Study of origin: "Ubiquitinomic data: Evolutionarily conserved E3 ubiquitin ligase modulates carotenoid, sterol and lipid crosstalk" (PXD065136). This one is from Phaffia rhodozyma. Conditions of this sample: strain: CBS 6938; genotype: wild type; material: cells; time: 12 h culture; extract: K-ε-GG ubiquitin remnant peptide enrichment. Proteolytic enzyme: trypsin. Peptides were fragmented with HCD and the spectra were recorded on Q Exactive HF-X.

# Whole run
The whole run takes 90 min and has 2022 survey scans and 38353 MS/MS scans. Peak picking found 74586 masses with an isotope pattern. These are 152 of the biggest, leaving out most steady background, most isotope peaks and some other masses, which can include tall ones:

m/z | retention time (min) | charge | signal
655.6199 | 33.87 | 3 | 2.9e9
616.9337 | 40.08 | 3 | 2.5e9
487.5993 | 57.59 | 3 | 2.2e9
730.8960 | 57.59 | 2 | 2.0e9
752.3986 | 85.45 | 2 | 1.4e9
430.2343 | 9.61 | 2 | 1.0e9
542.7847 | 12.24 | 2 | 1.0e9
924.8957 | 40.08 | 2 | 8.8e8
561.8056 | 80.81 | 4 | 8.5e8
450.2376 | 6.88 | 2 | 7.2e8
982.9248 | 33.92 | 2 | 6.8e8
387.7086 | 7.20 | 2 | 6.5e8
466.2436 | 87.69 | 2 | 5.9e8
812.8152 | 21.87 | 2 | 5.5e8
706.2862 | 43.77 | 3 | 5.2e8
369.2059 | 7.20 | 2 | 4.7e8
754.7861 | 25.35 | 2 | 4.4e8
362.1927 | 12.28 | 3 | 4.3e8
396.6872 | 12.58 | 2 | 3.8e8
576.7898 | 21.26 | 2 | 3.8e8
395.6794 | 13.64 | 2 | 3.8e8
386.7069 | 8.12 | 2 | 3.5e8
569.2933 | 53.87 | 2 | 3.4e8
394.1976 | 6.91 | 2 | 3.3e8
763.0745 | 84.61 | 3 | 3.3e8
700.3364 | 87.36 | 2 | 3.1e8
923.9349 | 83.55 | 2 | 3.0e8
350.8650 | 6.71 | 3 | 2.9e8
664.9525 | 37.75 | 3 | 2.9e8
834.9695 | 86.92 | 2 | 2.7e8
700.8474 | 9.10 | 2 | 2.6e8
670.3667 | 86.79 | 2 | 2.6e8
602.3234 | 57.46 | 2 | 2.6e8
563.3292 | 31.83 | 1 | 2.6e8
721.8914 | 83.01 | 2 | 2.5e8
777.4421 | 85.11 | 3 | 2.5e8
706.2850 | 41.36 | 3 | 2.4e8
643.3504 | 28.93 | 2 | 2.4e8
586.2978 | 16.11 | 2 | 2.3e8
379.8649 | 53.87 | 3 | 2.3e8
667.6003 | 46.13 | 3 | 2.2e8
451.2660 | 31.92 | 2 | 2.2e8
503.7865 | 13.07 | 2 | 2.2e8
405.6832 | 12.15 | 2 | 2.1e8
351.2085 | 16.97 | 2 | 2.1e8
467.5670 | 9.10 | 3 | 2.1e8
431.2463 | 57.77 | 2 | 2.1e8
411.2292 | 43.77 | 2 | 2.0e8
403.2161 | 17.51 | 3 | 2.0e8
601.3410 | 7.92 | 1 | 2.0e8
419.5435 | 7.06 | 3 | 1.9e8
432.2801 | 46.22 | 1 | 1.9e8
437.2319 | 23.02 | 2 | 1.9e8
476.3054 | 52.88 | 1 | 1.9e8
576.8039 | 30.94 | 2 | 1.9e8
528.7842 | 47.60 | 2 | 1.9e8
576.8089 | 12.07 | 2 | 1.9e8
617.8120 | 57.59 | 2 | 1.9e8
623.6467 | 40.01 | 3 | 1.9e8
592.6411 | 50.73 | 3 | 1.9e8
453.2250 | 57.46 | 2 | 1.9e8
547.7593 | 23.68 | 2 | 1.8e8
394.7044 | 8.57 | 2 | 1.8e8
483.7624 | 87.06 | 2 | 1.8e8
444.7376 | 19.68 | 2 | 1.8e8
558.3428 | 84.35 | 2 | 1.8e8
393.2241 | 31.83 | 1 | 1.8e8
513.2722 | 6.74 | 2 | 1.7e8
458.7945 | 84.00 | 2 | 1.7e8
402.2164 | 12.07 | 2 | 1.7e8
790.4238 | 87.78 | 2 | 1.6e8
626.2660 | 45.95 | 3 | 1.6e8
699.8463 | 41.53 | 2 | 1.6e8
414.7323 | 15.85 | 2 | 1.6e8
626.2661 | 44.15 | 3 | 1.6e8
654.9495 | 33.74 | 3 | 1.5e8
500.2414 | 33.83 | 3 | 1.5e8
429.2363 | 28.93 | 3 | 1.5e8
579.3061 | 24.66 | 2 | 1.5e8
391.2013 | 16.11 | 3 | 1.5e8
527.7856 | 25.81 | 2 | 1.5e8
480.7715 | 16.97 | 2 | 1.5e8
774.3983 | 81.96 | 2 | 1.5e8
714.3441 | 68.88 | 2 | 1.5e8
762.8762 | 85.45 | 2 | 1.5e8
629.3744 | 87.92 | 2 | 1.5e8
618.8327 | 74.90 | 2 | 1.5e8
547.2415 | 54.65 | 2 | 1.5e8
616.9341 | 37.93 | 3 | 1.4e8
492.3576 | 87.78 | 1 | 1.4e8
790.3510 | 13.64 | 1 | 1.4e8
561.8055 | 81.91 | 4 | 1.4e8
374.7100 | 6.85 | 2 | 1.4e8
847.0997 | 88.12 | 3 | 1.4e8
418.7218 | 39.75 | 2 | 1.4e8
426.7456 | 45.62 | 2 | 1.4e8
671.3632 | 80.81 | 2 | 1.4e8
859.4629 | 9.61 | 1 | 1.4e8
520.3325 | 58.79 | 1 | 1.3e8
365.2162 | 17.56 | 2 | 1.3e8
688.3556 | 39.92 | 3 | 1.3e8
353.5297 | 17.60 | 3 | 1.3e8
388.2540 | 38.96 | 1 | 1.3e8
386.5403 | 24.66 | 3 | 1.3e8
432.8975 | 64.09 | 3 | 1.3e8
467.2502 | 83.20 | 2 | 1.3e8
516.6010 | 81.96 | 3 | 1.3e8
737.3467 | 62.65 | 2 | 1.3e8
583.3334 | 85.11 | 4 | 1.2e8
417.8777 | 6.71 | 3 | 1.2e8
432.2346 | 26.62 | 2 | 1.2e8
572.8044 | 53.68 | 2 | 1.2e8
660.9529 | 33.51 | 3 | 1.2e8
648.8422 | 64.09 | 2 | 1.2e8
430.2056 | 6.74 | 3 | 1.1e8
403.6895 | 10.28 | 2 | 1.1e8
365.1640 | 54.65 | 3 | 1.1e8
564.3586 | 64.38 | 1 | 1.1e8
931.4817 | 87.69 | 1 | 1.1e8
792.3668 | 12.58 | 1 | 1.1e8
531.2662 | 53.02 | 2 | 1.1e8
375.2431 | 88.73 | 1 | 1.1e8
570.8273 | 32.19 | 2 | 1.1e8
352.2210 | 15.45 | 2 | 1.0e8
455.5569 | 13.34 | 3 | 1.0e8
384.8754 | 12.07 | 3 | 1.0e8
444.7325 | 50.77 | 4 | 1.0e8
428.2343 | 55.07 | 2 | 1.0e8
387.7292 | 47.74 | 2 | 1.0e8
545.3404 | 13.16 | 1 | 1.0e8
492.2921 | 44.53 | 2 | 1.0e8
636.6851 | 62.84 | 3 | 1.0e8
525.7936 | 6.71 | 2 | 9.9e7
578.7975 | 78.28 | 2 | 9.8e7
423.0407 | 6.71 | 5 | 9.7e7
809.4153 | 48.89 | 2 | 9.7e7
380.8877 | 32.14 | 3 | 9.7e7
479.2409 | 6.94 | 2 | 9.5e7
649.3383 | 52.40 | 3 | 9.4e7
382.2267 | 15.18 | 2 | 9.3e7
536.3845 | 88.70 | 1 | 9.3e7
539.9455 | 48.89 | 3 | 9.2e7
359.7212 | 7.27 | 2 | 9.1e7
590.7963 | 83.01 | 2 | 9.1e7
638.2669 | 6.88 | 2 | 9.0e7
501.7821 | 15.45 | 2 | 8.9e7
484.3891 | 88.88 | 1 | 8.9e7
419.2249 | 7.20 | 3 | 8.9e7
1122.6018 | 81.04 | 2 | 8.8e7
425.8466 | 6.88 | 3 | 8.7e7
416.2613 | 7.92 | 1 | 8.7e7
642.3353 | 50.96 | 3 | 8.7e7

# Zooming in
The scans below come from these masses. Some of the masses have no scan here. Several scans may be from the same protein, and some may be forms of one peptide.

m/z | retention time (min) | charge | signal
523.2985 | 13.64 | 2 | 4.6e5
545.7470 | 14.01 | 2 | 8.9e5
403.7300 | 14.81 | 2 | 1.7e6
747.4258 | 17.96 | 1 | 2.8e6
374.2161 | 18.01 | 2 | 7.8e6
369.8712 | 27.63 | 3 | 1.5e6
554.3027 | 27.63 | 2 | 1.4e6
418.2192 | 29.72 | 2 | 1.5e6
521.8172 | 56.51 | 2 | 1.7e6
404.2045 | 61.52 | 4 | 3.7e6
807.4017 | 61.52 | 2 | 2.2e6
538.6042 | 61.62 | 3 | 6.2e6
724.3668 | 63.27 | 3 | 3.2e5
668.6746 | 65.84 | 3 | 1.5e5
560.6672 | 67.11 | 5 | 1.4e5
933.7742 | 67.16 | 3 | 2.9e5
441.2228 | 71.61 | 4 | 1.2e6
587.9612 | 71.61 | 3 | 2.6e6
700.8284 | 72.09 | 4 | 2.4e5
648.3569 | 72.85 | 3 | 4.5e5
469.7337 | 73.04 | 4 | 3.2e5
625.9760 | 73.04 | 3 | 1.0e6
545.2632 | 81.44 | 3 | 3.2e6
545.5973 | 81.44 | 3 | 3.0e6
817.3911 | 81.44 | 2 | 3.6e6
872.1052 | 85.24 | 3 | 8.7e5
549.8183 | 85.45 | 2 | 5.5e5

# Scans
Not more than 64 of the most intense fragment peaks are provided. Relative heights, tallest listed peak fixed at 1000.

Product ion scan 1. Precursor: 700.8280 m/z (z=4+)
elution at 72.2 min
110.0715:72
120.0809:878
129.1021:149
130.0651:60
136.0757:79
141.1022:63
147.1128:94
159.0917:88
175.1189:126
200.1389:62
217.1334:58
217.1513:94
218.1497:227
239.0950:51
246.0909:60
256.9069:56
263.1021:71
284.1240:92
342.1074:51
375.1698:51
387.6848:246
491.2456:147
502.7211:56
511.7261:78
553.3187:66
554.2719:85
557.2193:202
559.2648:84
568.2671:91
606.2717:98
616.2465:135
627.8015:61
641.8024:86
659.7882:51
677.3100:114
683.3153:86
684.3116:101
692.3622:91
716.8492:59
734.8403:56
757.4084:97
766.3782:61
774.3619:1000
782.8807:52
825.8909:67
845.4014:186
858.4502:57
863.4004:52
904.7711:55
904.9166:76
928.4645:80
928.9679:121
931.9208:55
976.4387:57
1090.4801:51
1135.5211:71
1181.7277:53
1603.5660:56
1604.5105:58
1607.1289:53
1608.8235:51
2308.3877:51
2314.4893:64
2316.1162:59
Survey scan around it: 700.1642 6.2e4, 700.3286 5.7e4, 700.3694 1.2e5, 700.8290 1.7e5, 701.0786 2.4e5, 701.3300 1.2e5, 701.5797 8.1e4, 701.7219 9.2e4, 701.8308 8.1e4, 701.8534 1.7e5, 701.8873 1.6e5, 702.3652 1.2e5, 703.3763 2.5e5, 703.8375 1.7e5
ID: FN(deam)GGGHINHSLFWK(gg)NMAPADSADAK, probability 0.90
From: Superoxide dismutase (A0A0F7SJJ7, Phaffia rhodozyma)
Marked peaks: y8+ = 774.36 | F immonium = 120.08 | y8++ = 387.68 | y2+ = 218.15 | internal PADSAD = 557.22 | y9+ = 845.40 | y1-H2O+ = 129.10 | y5+ = 491.25 | y7+ = 677.31 | b7+ = 684.31 | y6+ = 606.27 | y1+ = 147.11 | internal PAD = 284.12 | b11++ = 568.27 | W immonium = 159.09 | b12++ = 641.80 | b11-H2O++ = 559.26 | b10++ = 511.73 | H immonium = 110.07 | b11+ = 1135.52 | b2+ = 263.10 | y2-H2O+ = 200.14 | internal NM = 246.09 | y10+ = 976.44 | b13++ = 734.84 | b10-H2O++ = 502.72 | y11+ = 1090.48

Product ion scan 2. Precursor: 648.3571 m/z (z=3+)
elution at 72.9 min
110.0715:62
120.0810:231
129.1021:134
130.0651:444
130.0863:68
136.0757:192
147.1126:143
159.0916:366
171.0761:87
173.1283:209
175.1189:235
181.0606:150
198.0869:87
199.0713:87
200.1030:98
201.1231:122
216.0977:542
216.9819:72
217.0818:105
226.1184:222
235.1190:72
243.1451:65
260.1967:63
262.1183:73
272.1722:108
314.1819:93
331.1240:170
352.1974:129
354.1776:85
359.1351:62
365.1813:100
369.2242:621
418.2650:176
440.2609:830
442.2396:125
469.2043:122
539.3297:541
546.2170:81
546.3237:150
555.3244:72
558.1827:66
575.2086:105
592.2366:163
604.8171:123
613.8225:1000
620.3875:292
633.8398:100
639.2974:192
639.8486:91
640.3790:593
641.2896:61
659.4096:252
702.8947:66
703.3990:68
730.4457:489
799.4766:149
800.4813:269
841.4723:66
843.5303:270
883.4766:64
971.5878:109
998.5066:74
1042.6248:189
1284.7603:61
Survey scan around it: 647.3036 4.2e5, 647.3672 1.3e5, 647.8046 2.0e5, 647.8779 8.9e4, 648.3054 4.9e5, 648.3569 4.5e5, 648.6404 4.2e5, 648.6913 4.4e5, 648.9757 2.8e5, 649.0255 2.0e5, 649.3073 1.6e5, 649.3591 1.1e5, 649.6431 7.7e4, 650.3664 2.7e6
ID: SQTNDIK(gg)AQIALQSALK, probability 0.99
From: Superoxide dismutase (A0A0F7SJJ7, Phaffia rhodozyma)
Marked peaks: b2+ = 216.10 | y7+ = 730.45 | y8+ = 843.53 | y6+ = 659.41 | y10+ = 1042.62 | y4+ = 418.27 | internal TND = 331.12 | y5+ = 546.32 | y1+ = 147.11 | y1-H2O+ = 129.10 | internal K(gg)AQ = 442.24 | y4-NH3++ = 201.12 | y9+ = 971.59 | b2-NH3+ = 199.07 | b2-H2O+ = 198.09 | b5+ = 546.22 | internal IK(gg)AQ = 555.32 | y1-NH3+ = 130.09 | y2+ = 260.20 | y11+ = 1284.76 | b6-H2O+ = 641.29

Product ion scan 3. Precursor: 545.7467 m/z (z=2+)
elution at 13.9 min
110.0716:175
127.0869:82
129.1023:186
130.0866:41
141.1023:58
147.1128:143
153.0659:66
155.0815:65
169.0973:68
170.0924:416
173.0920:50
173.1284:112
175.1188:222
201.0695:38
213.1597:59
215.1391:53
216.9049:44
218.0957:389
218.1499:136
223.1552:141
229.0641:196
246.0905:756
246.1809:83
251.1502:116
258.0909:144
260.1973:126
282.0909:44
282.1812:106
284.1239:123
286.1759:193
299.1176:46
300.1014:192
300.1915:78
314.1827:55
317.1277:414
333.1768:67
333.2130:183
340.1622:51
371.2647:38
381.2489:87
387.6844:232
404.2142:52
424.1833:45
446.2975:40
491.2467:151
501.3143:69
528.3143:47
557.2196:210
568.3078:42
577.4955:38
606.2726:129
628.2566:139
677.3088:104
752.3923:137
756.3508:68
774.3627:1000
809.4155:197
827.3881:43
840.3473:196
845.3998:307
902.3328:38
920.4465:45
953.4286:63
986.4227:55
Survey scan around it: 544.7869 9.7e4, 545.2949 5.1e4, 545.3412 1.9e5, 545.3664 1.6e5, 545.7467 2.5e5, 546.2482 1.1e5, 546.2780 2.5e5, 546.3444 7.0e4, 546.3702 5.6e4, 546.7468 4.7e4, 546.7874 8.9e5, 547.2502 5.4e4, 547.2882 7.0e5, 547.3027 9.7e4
Against scan 1, the neutral mass is about 1709.80 Da lighter. The peaks in common include scan 1's y1+, y2+, y5+, y6+, y7+, y8+, y8++ and y9+.
ID: NMAPADSADAK, probability 0.99
From: Superoxide dismutase (A0A0F7SJJ7, Phaffia rhodozyma)
Marked peaks: y8+ = 774.36 | b2+ = 246.09 | b3+ = 317.13 | a2+ = 218.10 | y9+ = 845.40 | y8++ = 387.68 | internal PADSAD = 557.22 | b2-NH3+ = 229.06 | b3-NH3+ = 300.10 | y1-H2O+ = 129.10 | y5+ = 491.25 | y1+ = 147.11 | y2+ = 218.15 | y6+ = 606.27 | internal PAD = 284.12 | y7+ = 677.31 | internal AP = 169.10 | y8-H2O+ = 756.35 | y3+ = 333.18 | internal AP-CO = 141.10 | y4+ = 404.21 | b3-H2O+ = 299.12 | y9-H2O+ = 827.39 | y1-NH3+ = 130.09

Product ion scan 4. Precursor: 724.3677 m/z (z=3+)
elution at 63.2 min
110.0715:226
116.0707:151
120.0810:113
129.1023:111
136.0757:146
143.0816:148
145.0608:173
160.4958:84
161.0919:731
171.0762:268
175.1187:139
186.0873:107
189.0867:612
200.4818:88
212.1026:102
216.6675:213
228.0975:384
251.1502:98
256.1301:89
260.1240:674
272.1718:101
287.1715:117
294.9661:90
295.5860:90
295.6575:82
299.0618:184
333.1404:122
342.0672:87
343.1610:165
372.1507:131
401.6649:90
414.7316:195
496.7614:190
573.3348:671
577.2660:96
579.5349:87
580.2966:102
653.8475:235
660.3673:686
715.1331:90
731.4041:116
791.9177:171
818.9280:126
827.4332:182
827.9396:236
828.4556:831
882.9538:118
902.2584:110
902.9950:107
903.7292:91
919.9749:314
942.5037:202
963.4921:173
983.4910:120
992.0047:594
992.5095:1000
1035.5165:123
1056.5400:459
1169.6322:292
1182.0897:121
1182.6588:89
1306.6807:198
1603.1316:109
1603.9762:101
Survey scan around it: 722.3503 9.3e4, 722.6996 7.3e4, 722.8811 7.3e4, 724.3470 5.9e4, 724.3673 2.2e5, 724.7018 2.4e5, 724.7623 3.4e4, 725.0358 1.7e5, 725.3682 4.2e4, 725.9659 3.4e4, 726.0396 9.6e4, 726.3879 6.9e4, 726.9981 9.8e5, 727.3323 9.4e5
ID: TSGSGQAYLHINNPASPSLTR, probability 0.99
From: Sensory transduction histidine kinase (A0A0F7SIH3, Phaffia rhodozyma)
Marked peaks: y19++ isotope = 992.51 | y8+ = 828.46 | a2+ = 161.09 | y6+ = 660.37 | y5+ = 573.33 | b2+ = 189.09 | y19++ = 992.00 | y10+ = 1056.54 | b3-H2O+ = 228.10 | y17++ = 919.97 | y11+ = 1169.63 | b2-H2O+ = 171.08 | y15++ isotope = 827.94 | y12++ = 653.85 | H immonium = 110.07 | y9+ = 942.50 | y12+ = 1306.68 | y8++ = 414.73 | y15++ = 827.43 | y18++ = 963.49 | internal SG = 145.06 | y14++ = 791.92 | internal ASPS = 343.16 | Y immonium = 136.08 | y1+ = 175.12 | b5-H2O+ = 372.15 | y15-NH3++ = 818.93 | y20++ = 1035.52 | b4+ = 333.14 | y19-NH3++ = 983.49 | y16-NH3++ = 882.95 | y5++ = 287.17 | y7+ = 731.40 | internal GQ = 186.09 | internal NP = 212.10 | internal LH = 251.15 | internal PAS = 256.13

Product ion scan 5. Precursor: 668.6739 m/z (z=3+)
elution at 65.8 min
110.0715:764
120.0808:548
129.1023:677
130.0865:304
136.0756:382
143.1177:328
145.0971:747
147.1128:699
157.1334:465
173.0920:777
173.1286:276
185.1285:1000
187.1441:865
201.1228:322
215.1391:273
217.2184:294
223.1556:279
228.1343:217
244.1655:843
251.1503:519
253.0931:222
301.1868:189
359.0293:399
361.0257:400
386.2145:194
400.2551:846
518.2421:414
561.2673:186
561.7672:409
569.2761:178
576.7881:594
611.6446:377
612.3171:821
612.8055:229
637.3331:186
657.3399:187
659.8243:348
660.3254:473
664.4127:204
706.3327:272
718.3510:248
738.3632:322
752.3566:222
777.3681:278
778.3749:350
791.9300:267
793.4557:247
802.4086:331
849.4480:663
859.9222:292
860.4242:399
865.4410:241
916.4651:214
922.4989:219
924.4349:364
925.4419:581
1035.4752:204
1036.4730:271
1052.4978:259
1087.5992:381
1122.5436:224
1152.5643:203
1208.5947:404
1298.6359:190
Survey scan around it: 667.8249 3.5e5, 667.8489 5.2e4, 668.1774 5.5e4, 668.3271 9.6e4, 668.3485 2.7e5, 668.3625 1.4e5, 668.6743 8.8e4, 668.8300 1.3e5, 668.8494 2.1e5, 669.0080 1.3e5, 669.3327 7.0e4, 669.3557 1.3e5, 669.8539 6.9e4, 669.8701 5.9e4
ID: TAIDKDFGSFEEFK(gg)KK, probability 0.65 or TAIDKDFGSFEEFKK(gg)K, probability 0.35
Too few site-determining ions to place the modification firmly.
From: Superoxide dismutase (A0A0F7SJJ7, Phaffia rhodozyma)
Marked peaks, assuming the first: b2+ = 173.09 | a2+ = 145.10 | y1+ = 147.11 | y1-H2O+ = 129.10 | F immonium = 120.08 | y13++ isotope = 860.42 | y12++ = 802.41 | y11++ = 738.36 | y1-NH3+ = 130.09 | y13++ = 859.92 | y5+ = 793.46 | y6+ = 922.50 | y14++ = 916.47 | y4+ = 664.41

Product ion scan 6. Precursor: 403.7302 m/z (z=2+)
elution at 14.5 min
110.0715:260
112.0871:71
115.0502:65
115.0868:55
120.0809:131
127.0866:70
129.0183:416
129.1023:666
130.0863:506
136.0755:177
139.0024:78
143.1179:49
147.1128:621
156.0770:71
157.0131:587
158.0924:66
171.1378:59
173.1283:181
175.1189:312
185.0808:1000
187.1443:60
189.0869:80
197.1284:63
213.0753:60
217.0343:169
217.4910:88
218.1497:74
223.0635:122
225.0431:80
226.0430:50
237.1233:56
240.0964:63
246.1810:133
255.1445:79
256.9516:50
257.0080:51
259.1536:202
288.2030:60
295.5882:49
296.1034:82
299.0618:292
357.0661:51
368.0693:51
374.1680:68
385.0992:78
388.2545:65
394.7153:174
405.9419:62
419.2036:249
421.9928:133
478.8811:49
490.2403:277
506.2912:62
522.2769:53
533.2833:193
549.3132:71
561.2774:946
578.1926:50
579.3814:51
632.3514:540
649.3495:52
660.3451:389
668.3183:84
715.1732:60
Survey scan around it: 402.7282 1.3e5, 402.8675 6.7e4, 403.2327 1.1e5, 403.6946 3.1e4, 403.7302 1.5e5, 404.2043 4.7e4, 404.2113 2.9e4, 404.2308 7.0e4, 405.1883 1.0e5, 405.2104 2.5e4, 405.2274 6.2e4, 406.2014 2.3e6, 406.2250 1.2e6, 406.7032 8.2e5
ID: RFDAAVK, probability 0.95
From: Superoxide dismutase (A0A0F7SJJ7, Phaffia rhodozyma)
Marked peaks: b5+ = 561.28 | y1-H2O+ = 129.10 | y1+ = 147.11 | a6+ = 632.35 | y1-NH3+ = 130.09 | b6+ = 660.35 | b4+ = 490.24 | b3+ = 419.20 | a5+ = 533.28 | y2+ = 246.18 | F immonium = 120.08 | R-NH3 immonium = 112.09 | y4+ = 388.25

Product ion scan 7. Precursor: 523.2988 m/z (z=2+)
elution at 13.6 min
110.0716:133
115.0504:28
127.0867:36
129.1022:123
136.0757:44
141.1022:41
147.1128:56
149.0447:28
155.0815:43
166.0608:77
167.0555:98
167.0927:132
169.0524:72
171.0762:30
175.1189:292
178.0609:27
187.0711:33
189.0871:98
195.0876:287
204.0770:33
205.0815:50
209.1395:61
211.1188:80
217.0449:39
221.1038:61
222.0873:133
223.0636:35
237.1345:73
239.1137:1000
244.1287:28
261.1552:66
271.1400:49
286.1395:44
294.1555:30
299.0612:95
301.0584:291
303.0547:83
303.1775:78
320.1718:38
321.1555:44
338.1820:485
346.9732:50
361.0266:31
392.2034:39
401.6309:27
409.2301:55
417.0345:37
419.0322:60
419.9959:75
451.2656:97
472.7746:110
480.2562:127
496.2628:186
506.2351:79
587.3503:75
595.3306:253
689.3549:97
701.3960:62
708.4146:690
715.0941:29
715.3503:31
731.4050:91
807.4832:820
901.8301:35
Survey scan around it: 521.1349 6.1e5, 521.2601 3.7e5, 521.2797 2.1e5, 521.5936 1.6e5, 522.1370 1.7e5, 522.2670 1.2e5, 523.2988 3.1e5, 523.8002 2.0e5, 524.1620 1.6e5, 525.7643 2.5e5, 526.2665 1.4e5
ID: THVLVSPHR, probability 0.99
From: Galactose-1-phosphate uridylyltransferase (A0A0F7SEJ8, Phaffia rhodozyma)
Marked peaks: b2+ = 239.11 | y7+ = 807.48 | y6+ = 708.41 | b3+ = 338.18 | y1+ = 175.12 | y5+ = 595.33 | y4+ = 496.26 | H immonium = 110.07 | y8++ = 472.77 | b4+ = 451.27 | a2+ = 211.12 | internal HV = 237.13 | internal HV-CO = 209.14 | b2-H2O+ = 221.10 | y3+ = 409.23 | y3-NH3+ = 392.20 | b3-H2O+ = 320.17

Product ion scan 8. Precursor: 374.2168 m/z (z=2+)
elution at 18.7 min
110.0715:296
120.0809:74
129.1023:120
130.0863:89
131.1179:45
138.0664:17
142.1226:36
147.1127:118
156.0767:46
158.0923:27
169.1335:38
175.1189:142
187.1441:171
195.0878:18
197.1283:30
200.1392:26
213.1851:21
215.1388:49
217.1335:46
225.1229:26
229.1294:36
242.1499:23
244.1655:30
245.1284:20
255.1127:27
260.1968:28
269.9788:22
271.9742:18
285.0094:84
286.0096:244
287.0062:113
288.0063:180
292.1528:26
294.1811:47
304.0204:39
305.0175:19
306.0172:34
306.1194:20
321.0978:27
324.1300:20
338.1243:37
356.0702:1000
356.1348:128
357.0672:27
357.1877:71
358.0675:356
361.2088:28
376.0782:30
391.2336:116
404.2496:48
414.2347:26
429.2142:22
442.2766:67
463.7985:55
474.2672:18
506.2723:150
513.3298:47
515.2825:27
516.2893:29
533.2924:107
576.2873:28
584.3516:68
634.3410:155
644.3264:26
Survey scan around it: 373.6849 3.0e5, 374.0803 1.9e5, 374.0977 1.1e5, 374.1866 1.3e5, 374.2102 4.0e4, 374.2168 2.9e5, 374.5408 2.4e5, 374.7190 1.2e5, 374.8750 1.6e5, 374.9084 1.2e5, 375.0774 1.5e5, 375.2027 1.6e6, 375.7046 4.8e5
ID: LTEGSLK, probability 0.99
From: Superoxide dismutase (A0A0F7SJJ7, Phaffia rhodozyma)
Marked peaks: a2+ = 187.14 | y6+ = 634.34 | y1-H2O+ = 129.10 | y1+ = 147.11 | y5+ = 533.29 | y1-NH3+ = 130.09 | b2+ = 215.14 | y4+ = 404.25 | b2-H2O+ = 197.13 | y2+ = 260.20 | y5-H2O+ = 515.28

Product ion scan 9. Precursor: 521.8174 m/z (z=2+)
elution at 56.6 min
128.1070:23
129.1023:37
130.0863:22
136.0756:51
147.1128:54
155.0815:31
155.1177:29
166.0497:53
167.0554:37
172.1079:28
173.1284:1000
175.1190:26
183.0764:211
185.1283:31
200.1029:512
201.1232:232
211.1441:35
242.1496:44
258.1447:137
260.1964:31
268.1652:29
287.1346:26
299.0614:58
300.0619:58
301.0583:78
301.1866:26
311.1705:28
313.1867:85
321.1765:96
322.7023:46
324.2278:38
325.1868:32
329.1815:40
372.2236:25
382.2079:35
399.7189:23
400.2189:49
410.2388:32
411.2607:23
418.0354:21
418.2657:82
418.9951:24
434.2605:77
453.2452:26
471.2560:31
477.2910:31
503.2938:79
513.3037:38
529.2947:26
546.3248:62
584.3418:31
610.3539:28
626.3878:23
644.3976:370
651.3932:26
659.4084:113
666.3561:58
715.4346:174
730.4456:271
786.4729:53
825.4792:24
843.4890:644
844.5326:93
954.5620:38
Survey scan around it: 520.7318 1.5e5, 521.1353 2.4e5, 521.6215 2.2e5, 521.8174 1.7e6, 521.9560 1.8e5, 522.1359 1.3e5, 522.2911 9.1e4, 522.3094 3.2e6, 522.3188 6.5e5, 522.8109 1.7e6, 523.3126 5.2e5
Against scan 2, the neutral mass is about 900.43 Da lighter. Recurring here: that scan's y1+, y2+, y4+, y5+, y6+ and y7+.
ID: AQIALQSALK, probability 0.99
From: Superoxide dismutase (A0A0F7SJJ7, Phaffia rhodozyma)
Marked peaks: b2+ = 200.10 | y7+ = 730.45 | b2-NH3+ = 183.08 | y6+ = 659.41 | b3+ = 313.19 | y4+ = 418.27 | y5+ = 546.32 | y1+ = 147.11 | parent-NH3++ = 513.30 | y9-NH3+ = 954.56 | y1-H2O+ = 129.10 | y2+ = 260.20 | y9-H2O++ = 477.29 | a2+ = 172.11 | y5-NH3+ = 529.29 | internal QSA = 287.13 | y1-NH3+ = 130.09
Probably mixed in: SLGAAPLLSSK [z=2] - b2+ = 201.12 | b3+ = 258.14 | y3+ = 321.18 | b4+ = 329.18 | b5+ = 400.22 | y4+ = 434.26 | b7+ = 610.35 | y6+ = 644.40 | y7+ = 715.43 | y8+ = 786.47 | y9+ = 843.49

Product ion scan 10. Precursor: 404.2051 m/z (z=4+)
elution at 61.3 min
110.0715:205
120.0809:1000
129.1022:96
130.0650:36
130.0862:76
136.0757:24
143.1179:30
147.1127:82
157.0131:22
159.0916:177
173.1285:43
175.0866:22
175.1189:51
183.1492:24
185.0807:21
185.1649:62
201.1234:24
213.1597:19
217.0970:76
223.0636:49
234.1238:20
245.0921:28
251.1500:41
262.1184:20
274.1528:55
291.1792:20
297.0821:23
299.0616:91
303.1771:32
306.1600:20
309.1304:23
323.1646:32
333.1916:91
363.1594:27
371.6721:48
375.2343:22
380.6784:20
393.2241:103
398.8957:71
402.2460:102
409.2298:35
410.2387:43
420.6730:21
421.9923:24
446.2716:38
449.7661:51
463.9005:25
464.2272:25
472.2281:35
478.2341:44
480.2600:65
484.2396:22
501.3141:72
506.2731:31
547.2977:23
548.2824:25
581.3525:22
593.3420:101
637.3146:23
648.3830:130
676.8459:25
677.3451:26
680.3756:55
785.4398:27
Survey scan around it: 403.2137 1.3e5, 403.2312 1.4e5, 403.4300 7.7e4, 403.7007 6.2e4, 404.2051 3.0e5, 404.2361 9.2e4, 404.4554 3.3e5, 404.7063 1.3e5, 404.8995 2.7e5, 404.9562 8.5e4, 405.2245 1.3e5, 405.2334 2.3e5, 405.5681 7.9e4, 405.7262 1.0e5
ID: FNGGGHINHSLFWK, probability 0.90
From: Superoxide dismutase (A0A0F7SJJ7, Phaffia rhodozyma)
Marked peaks: F immonium = 120.08 | H immonium = 110.07 | W immonium = 159.09 | y4+ = 593.34 | y1-H2O+ = 129.10 | y2+ = 333.19 | y1+ = 147.11 | y1-NH3+ = 130.09 | y3+ = 480.26 | y5+ = 680.38 | internal SL-CO = 173.13 | internal HI = 251.15 | b2-NH3+ = 245.09 | y12++ isotope = 677.35 | y12++ = 676.85 | internal SL = 201.12 | internal GGGH = 309.13 | a2+ = 234.12 | b2+ = 262.12
Probably mixed in: QSVLHFVVQR [z=3] - y1+ = 175.12 | y2+ = 303.18 | y3+ = 402.25 | y4+ = 501.31 | y5+ = 648.38 | y6+ = 785.44

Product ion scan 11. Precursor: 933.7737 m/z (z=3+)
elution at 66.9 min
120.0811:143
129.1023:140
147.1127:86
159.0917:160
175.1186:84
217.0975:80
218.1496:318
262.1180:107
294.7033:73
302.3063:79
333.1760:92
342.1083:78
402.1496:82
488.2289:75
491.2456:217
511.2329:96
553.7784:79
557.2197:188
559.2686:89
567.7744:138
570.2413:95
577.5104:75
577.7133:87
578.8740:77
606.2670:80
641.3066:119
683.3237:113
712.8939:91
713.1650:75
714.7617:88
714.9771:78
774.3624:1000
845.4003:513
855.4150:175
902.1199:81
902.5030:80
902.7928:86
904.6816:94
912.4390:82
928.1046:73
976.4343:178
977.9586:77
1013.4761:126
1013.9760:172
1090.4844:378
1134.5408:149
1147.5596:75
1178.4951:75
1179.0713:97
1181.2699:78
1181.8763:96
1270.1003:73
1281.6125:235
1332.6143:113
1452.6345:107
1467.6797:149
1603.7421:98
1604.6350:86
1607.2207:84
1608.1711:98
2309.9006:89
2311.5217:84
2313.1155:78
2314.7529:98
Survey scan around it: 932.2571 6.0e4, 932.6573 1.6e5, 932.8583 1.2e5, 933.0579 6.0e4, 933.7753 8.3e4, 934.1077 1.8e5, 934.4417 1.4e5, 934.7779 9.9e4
Against scan 1, the neutral mass is about 0.98 Da lighter. Recurring here: scan 1's y1+, y2+, y5+, y6+, y8+, y9+, y10+ and y11+. Moved by the same mass, divided by the ion's charge: that scan's b2+ to 262.12, b7+ to 683.32, b10++ to 511.23, b11+ to 1134.54, b11++ to 567.77.
ID: FNGGGHINHSLFWK(gg)NMAPADSADAK, probability 0.99
From: Superoxide dismutase (A0A0F7SJJ7, Phaffia rhodozyma)
Marked peaks: y8+ = 774.36 | y9+ = 845.40 | y11+ = 1090.48 | y2+ = 218.15 | b12+ = 1281.61 | y5+ = 491.25 | internal PADSAD = 557.22 | y10+ = 976.43 | b14++ = 855.42 | b17++ isotope = 1013.98 | W immonium = 159.09 | b11+ = 1134.54 | b13+ = 1467.68 | F immonium = 120.08 | y1-H2O+ = 129.10 | b11++ = 567.77 | b17++ = 1013.48 | b12++ = 641.31 | b7+ = 683.32 | y12+ = 1332.61 | b2+ = 262.12 | b10++ = 511.23 | b6+ = 570.24 | y3+ = 333.18 | internal K(gg)NMA = 559.27 | y1+ = 147.11 | b15++ = 912.44 | y6+ = 606.27 | b16++ = 977.96 | internal K(gg)NM = 488.23 | parent-NH3+++ = 928.10

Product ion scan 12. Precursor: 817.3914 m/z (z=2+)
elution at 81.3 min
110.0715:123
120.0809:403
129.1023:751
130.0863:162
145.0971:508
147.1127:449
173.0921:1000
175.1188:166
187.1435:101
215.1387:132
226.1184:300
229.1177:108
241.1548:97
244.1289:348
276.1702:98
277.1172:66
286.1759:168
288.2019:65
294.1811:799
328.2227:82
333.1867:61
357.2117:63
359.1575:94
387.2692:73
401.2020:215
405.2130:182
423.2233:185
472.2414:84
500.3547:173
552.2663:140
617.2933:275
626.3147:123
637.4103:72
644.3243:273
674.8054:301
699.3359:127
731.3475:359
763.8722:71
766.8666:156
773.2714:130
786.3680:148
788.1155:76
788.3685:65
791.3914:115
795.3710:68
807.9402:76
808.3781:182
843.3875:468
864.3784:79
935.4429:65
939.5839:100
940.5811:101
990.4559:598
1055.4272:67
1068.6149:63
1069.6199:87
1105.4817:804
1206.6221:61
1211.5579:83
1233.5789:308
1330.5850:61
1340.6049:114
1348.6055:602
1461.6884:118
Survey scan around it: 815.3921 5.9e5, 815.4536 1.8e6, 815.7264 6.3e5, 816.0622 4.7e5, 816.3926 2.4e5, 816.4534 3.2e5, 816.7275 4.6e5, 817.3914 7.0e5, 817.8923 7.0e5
ID: TAIDKDFGSFEEFK, probability 0.99
From: Superoxide dismutase (A0A0F7SJJ7, Phaffia rhodozyma)
Marked peaks: b2+ = 173.09 | y9+ = 1105.48 | y2+ = 294.18 | y1-H2O+ = 129.10 | y11+ = 1348.61 | y8+ = 990.46 | a2+ = 145.10 | y7+ = 843.39 | y1+ = 147.11 | F immonium = 120.08 | y12++ = 731.35 | internal DK = 244.13 | y10+ = 1233.58 | y11++ = 674.81 | y10++ = 617.29 | b6+ = 644.32 | b4+ = 401.20 | y3+ = 423.22 | parent-H2O++ = 808.38 | y3-H2O+ = 405.21 | b3+ = 286.18 | y1-NH3+ = 130.09 | y13++ = 766.87 | y6+ = 786.37 | y4+ = 552.27 | y5+ = 699.34 | b6-H2O+ = 626.31 | y12+ = 1461.69 | b7+ = 791.39 | b12+ = 1340.60 | internal ID = 229.12 | y2-H2O+ = 276.17 | internal DKD = 359.16 | internal IDKD = 472.24 | b11+ = 1211.56 | internal FE = 277.12 | b9+ = 935.44 | internal IDK = 357.21 | y11-H2O+ = 1330.59

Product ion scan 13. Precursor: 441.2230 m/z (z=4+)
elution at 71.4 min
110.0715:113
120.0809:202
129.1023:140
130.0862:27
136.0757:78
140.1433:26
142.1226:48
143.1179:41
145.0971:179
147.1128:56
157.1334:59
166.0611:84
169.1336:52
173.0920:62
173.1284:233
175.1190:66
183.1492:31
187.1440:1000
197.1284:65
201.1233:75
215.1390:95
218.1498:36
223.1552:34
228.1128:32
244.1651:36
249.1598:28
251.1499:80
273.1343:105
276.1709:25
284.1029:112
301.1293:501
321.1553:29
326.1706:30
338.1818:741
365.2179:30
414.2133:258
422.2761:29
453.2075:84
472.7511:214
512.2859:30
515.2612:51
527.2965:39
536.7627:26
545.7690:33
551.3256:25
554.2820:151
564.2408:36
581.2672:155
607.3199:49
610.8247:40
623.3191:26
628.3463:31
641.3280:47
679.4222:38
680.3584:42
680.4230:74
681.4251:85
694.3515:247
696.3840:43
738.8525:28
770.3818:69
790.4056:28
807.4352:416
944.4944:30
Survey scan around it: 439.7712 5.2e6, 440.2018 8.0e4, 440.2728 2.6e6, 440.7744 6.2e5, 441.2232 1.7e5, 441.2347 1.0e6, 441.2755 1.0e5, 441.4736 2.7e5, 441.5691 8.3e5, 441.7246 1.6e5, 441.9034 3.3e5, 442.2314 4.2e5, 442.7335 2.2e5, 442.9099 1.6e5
Against scan 12, this peptide measures about 128.09 Da heavier. Recurring here: scan 12's b2+ and y1+. Moved by the same mass, divided by the ion's charge: that scan's y2+ to 422.28 (y3+ here), y3+ to 551.33 (y4+ here), y4+ to 680.36 (y5+ here), y11++ to 738.85 (y12++ here).
ID: TAIDKDFGSFEEFKK, probability 0.99
From: Superoxide dismutase (A0A0F7SJJ7, Phaffia rhodozyma)
Marked peaks: y6++ = 414.21 | F immonium = 120.08 | a2+ = 145.10 | y14+++ = 554.28 | y1-H2O+ = 129.10 | b2+ = 173.09 | y1+ = 147.11 | y5+ = 680.36 | y3+ = 422.28 | y12++ = 738.85 | y1-NH3+ = 130.09 | y4+ = 551.33

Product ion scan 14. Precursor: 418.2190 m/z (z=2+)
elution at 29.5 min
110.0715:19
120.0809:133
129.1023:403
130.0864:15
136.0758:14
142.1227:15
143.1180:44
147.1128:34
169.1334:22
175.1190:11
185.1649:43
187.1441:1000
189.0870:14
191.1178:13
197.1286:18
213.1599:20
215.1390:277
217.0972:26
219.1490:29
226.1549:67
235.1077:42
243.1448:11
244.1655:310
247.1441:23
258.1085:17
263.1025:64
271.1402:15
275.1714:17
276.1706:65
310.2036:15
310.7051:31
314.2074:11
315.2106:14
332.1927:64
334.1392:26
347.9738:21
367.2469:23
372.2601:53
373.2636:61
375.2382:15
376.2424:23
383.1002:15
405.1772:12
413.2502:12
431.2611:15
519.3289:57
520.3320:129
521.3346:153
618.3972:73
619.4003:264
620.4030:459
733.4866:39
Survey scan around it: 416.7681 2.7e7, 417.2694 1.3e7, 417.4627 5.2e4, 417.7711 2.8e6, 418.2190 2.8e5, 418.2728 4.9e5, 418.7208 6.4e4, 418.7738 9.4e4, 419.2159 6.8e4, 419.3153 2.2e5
ID: FDAAVK(gg)A, probability 0.55
From: Superoxide dismutase (A0A0F7SJJ7, Phaffia rhodozyma), if the peptide is right
Marked peaks: F immonium = 120.08 | b2+ = 263.10 | y2+ = 332.19 | a2+ = 235.11 | b3+ = 334.14 | y3+ = 431.26 | b4+ = 405.18 | y3-H2O+ = 413.25
Probably mixed in: TLVFKPK [z=2] - y1+ = 147.11 | b2+ = 215.14 | y2+ = 244.17 | b3+ = 314.21 | y3+ = 372.26 | y4+ = 519.33 | y5+ = 618.40

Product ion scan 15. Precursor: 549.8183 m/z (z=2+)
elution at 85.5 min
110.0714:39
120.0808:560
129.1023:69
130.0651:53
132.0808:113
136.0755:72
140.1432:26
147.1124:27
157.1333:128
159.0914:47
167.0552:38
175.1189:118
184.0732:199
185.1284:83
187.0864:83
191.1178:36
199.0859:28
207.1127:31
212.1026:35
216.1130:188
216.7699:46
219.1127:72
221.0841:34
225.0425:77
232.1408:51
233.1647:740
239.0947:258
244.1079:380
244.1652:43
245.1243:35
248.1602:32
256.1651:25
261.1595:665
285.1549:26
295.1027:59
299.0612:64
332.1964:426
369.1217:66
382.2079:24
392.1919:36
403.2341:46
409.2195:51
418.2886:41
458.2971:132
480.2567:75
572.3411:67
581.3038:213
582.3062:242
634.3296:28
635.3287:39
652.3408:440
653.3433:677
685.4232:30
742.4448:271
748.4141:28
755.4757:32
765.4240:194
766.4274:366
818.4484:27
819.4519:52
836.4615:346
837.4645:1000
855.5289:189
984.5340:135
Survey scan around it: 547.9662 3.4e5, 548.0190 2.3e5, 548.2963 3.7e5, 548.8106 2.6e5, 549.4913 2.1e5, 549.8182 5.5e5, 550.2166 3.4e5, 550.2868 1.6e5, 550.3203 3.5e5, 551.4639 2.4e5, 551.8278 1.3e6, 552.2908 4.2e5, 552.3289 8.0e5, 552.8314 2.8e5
ID: GWLGLNPLTK, probability 0.90
From: a variant or close relative of Superoxide dismutase (A0A0F7SJJ7, Phaffia rhodozyma)
Marked peaks: b2+ = 244.11 | y7+ = 742.44 | y8+ = 855.53 | a2+ = 216.11 | y4+ = 458.30 | y1-H2O+ = 129.10 | y5+ = 572.34 | W immonium = 159.09 | y2+ = 248.16 | y6+ = 685.42 | y1+ = 147.11

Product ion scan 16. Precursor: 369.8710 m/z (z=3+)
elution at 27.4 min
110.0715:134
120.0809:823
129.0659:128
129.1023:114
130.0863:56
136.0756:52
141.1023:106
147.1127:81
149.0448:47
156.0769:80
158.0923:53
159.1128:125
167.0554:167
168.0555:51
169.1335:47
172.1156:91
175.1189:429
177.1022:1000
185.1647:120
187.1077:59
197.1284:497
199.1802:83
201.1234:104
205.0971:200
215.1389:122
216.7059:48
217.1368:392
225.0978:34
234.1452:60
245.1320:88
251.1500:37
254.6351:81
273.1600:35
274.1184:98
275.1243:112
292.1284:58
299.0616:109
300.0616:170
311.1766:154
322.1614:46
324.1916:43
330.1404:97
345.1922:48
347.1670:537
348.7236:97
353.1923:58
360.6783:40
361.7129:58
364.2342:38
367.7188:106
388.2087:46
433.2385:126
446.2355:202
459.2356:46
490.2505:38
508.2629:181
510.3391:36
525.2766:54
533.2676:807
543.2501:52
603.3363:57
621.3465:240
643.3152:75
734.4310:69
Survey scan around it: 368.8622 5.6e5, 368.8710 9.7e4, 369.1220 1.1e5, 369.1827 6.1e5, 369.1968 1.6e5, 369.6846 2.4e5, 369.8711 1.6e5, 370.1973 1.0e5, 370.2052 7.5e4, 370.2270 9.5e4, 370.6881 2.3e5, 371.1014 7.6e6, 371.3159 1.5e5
ID: EIMILHHSK, probability 0.99
From: Superoxide dismutase (A0A0F7SJJ7, Phaffia rhodozyma)
Marked peaks: y3-H2O++ = 177.10 | y5+ = 621.35 | y4+ = 508.26 | y5++ = 311.18 | H immonium = 110.07 | y7++ = 433.24 | a2+ = 215.14 | y1-H2O+ = 129.10 | y6++ = 367.72 | y1+ = 147.11 | y4++ = 254.64 | y6+ = 734.43 | y2+ = 234.15 | y3-H2O+ = 353.19 | y5-H2O+ = 603.34 | y1-NH3+ = 130.09 | internal LHH = 388.21 | y4-H2O+ = 490.25 | internal ILH = 364.23

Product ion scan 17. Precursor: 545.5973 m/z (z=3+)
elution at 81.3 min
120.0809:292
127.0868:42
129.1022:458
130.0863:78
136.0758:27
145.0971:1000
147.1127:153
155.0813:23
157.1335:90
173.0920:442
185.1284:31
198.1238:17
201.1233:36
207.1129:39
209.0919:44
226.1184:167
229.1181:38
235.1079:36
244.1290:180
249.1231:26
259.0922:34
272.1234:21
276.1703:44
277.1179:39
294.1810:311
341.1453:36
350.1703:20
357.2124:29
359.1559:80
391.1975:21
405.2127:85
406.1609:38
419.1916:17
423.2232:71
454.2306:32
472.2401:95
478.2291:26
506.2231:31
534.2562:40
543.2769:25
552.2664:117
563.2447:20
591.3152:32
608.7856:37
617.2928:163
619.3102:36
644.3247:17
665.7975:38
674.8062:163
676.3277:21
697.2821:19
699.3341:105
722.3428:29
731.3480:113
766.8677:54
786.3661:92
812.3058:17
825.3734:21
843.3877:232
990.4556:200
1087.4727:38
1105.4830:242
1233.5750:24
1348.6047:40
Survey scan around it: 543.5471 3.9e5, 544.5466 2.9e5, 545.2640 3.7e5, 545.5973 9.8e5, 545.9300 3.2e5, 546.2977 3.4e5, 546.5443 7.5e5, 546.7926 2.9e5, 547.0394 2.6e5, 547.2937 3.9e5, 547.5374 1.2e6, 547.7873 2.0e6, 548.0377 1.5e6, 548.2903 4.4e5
ID: TAIDKDFGSFEEFK picked at isotope +1, probability 0.99
From: Superoxide dismutase (A0A0F7SJJ7, Phaffia rhodozyma)
Marked peaks: a2+ = 145.10 | y1-H2O+ = 129.10 | b2+ = 173.09 | y2+ = 294.18 | F immonium = 120.08 | y9+ = 1105.48 | y7+ = 843.39 | y8+ = 990.46 | internal DK = 244.13 | y11++ = 674.81 | y10++ = 617.29 | y1+ = 147.11 | y4+ = 552.27 | y12++ = 731.35 | y5+ = 699.33 | internal IDKD = 472.24 | y6+ = 786.37 | internal AI-CO = 157.13 | y3-H2O+ = 405.21 | internal DKD = 359.16 | y1-NH3+ = 130.09 | y3+ = 423.22 | y13++ = 766.87 | y2-H2O+ = 276.17 | y11+ = 1348.60 | y4-H2O+ = 534.26 | internal FE = 277.12 | internal SF-CO = 207.11 | y9-H2O+ = 1087.47 | y11-H2O++ = 665.80 | internal FEE = 406.16 | internal ID = 229.12 | y10-NH3++ = 608.79 | internal ID-CO = 201.12 | internal SF = 235.11 | internal EE = 259.09 | internal DKDF = 506.22 | internal AI = 185.13 | internal IDK = 357.21 | y12-H2O++ = 722.34 | internal FE-CO = 249.12 | y10+ = 1233.58 | b2-H2O+ = 155.08 | y7-H2O+ = 825.37 | internal KDF = 391.20 | y5++ = 350.17 | b6+ = 644.32

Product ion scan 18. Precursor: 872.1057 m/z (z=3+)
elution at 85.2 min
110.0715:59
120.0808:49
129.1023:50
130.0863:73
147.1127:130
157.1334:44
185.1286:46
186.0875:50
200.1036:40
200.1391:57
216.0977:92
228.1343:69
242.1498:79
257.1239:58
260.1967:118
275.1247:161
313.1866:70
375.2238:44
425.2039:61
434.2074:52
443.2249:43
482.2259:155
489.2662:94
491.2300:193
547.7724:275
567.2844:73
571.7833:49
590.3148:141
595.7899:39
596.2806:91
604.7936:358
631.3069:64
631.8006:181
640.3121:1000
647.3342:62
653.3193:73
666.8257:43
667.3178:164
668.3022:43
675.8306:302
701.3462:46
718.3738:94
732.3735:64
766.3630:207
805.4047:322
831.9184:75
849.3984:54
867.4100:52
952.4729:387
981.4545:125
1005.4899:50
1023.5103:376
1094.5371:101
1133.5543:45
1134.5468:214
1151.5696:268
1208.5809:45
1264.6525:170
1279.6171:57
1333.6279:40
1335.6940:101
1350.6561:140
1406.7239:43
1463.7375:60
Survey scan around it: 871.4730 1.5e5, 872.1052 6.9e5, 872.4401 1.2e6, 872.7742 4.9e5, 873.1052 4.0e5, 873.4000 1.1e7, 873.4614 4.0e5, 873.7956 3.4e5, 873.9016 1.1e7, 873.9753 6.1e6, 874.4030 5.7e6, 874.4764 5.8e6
ID: HHQTYVTNLNAAIQAFSQTNDIK, probability 0.99
From: Superoxide dismutase (A0A0F7SJJ7, Phaffia rhodozyma)
Marked peaks: b11++ = 640.31 | y8+ = 952.47 | y9+ = 1023.51 | b10++ = 604.79 | y7+ = 805.40 | b12++ = 675.83 | b9++ = 547.77 | y10+ = 1151.57 | y10-NH3+ = 1134.55 | b6+ = 766.36 | b8++ = 491.23 | b11-NH3++ = 631.80 | y11+ = 1264.65 | b12-NH3++ = 667.32 | b2+ = 275.12 | b8-H2O++ = 482.23 | y5+ = 590.31 | b12+ = 1350.66 | y1+ = 147.11 | b8+ = 981.45 | y2+ = 260.20 | y12+ = 1335.69 | b9+ = 1094.54 | y6+ = 718.37 | y4+ = 489.27 | internal TN = 216.10 | b10-NH3++ = 596.28 | internal IQ = 242.15 | b15++ = 831.92 | y10-H2O++ = 567.28 | y1-NH3+ = 130.09 | internal AIQ = 313.19 | internal NL = 228.13 | b13++ = 732.37 | b11-H2O++ = 631.31 | b7-H2O++ = 425.20 | b13+ = 1463.74 | H immonium = 110.07 | internal NAA = 257.12 | internal NL-CO = 200.14 | b11+ = 1279.62 | b7-H2O+ = 849.40 | b7++ = 434.21 | b7+ = 867.41 | internal NA = 186.09 | y9-H2O+ = 1005.49 | y1-H2O+ = 129.10 | F immonium = 120.08 | internal AI = 185.13 | y6-NH3+ = 701.35 | y10-H2O+ = 1133.55 | b10+ = 1208.58 | internal AI-CO = 157.13 | y3+ = 375.22 | b12-H2O++ = 666.83 | internal TNLN = 443.22 | y13+ = 1406.72 | b12-NH3+ = 1333.63 | internal QA = 200.10 | b10-H2O++ = 595.79

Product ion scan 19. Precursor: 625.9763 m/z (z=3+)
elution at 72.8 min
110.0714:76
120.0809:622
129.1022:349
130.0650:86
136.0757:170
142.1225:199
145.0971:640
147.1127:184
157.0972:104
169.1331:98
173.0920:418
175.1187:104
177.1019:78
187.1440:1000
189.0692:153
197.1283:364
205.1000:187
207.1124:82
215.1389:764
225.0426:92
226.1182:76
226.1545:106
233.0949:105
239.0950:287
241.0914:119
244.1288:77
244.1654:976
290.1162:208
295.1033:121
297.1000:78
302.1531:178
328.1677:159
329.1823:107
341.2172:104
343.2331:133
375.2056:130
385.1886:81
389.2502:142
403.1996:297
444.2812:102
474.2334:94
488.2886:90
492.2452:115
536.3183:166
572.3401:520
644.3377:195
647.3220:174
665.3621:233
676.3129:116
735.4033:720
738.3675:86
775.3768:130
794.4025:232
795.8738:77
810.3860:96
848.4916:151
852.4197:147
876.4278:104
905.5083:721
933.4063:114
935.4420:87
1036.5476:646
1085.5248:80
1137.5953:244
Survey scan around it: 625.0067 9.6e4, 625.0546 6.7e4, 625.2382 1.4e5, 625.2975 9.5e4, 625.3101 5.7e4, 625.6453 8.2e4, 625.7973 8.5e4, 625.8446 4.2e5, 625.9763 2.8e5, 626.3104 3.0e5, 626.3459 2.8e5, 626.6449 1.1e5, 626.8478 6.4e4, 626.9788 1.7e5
Relative to scan 13, the neutral mass is about 114.04 Da heavier. Recurring here: that scan's b2+ and y1+. Shifted by that mass, divided by the ion's charge: that scan's y3+ to 536.32, y4+ to 665.36, y5+ to 794.40, y12++ to 795.87.
ID: TAIDKDFGSFEEFK(gg)K, probability 0.98
From: Superoxide dismutase (A0A0F7SJJ7, Phaffia rhodozyma)
Marked peaks: a2+ = 145.10 | F immonium = 120.08 | b2+ = 173.09 | y1-H2O+ = 129.10 | y4+ = 665.36 | y5+ = 794.40 | y1+ = 147.11 | y3+ = 536.32 | y13++ = 852.42 | y2+ = 389.25 | b9+ = 935.44 | y11++ = 738.37 | y8+ = 1085.52 | y12++ = 795.87
Probably mixed in: ITMGLYGATVPK [z=2] - b2+ = 215.14 | y2+ = 244.17 | y3+ = 343.23 | b4+ = 403.20 | y4+ = 444.28 | y6+ = 572.34 | y7+ = 735.40 | y8+ = 848.49 | y9+ = 905.51 | y10+ = 1036.55 | y11+ = 1137.60

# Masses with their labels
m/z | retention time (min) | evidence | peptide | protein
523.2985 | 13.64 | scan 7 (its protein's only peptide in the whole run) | THVLVSPHR | Galactose-1-phosphate uridylyltransferase (A0A0F7SEJ8) (rests on one peptide)
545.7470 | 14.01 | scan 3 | NMAPADSADAK | Superoxide dismutase (A0A0F7SJJ7)
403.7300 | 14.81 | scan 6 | RFDAAVK | Superoxide dismutase (A0A0F7SJJ7)
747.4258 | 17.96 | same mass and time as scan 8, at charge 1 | LTEGSLK | Superoxide dismutase (A0A0F7SJJ7)
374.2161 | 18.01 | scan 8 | LTEGSLK | Superoxide dismutase (A0A0F7SJJ7)
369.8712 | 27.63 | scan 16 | EIMILHHSK | Superoxide dismutase (A0A0F7SJJ7)
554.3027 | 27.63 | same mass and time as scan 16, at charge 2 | EIMILHHSK | Superoxide dismutase (A0A0F7SJJ7)
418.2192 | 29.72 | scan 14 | FDAAVK(gg)A (uncertain) | Superoxide dismutase (A0A0F7SJJ7), if the peptide is right
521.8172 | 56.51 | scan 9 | AQIALQSALK | Superoxide dismutase (A0A0F7SJJ7)
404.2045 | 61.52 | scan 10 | FNGGGHINHSLFWK | Superoxide dismutase (A0A0F7SJJ7)
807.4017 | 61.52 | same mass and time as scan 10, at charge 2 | FNGGGHINHSLFWK | Superoxide dismutase (A0A0F7SJJ7)
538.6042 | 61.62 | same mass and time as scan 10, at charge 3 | FNGGGHINHSLFWK | Superoxide dismutase (A0A0F7SJJ7)
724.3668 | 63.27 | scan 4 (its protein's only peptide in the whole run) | TSGSGQAYLHINNPASPSLTR | Sensory transduction histidine kinase (A0A0F7SIH3) (rests on one peptide)
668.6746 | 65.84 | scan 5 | TAIDKDFGSFEEFK(gg)KK (site uncertain) | Superoxide dismutase (A0A0F7SJJ7)
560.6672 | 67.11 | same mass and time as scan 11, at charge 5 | FNGGGHINHSLFWK(gg)NMAPADSADAK | Superoxide dismutase (A0A0F7SJJ7)
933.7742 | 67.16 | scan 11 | FNGGGHINHSLFWK(gg)NMAPADSADAK | Superoxide dismutase (A0A0F7SJJ7)
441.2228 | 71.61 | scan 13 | TAIDKDFGSFEEFKK | Superoxide dismutase (A0A0F7SJJ7)
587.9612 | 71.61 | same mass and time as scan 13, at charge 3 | TAIDKDFGSFEEFKK | Superoxide dismutase (A0A0F7SJJ7)
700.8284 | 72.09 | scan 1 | FN(deam)GGGHINHSLFWK(gg)NMAPADSADAK | Superoxide dismutase (A0A0F7SJJ7)
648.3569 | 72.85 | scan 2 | SQTNDIK(gg)AQIALQSALK | Superoxide dismutase (A0A0F7SJJ7)
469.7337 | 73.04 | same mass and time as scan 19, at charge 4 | TAIDKDFGSFEEFK(gg)K | Superoxide dismutase (A0A0F7SJJ7)
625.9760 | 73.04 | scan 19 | TAIDKDFGSFEEFK(gg)K | Superoxide dismutase (A0A0F7SJJ7)
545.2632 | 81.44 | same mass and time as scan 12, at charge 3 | TAIDKDFGSFEEFK | Superoxide dismutase (A0A0F7SJJ7)
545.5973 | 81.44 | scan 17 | TAIDKDFGSFEEFK picked at isotope +1 | Superoxide dismutase (A0A0F7SJJ7)
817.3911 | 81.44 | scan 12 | TAIDKDFGSFEEFK | Superoxide dismutase (A0A0F7SJJ7)
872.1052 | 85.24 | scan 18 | HHQTYVTNLNAAIQAFSQTNDIK | Superoxide dismutase (A0A0F7SJJ7)
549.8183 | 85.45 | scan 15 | GWLGLNPLTK | a variant or close relative of Superoxide dismutase (A0A0F7SJJ7)

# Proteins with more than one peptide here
- Scans 1, 2, 3, 5, 6, 8, 9, 10, 11, 12, 13, 15, 16, 17, 18 and 19: 13 peptides of Superoxide dismutase (A0A0F7SJJ7, Phaffia rhodozyma) or of its close relatives. Scan 14 may belong here too.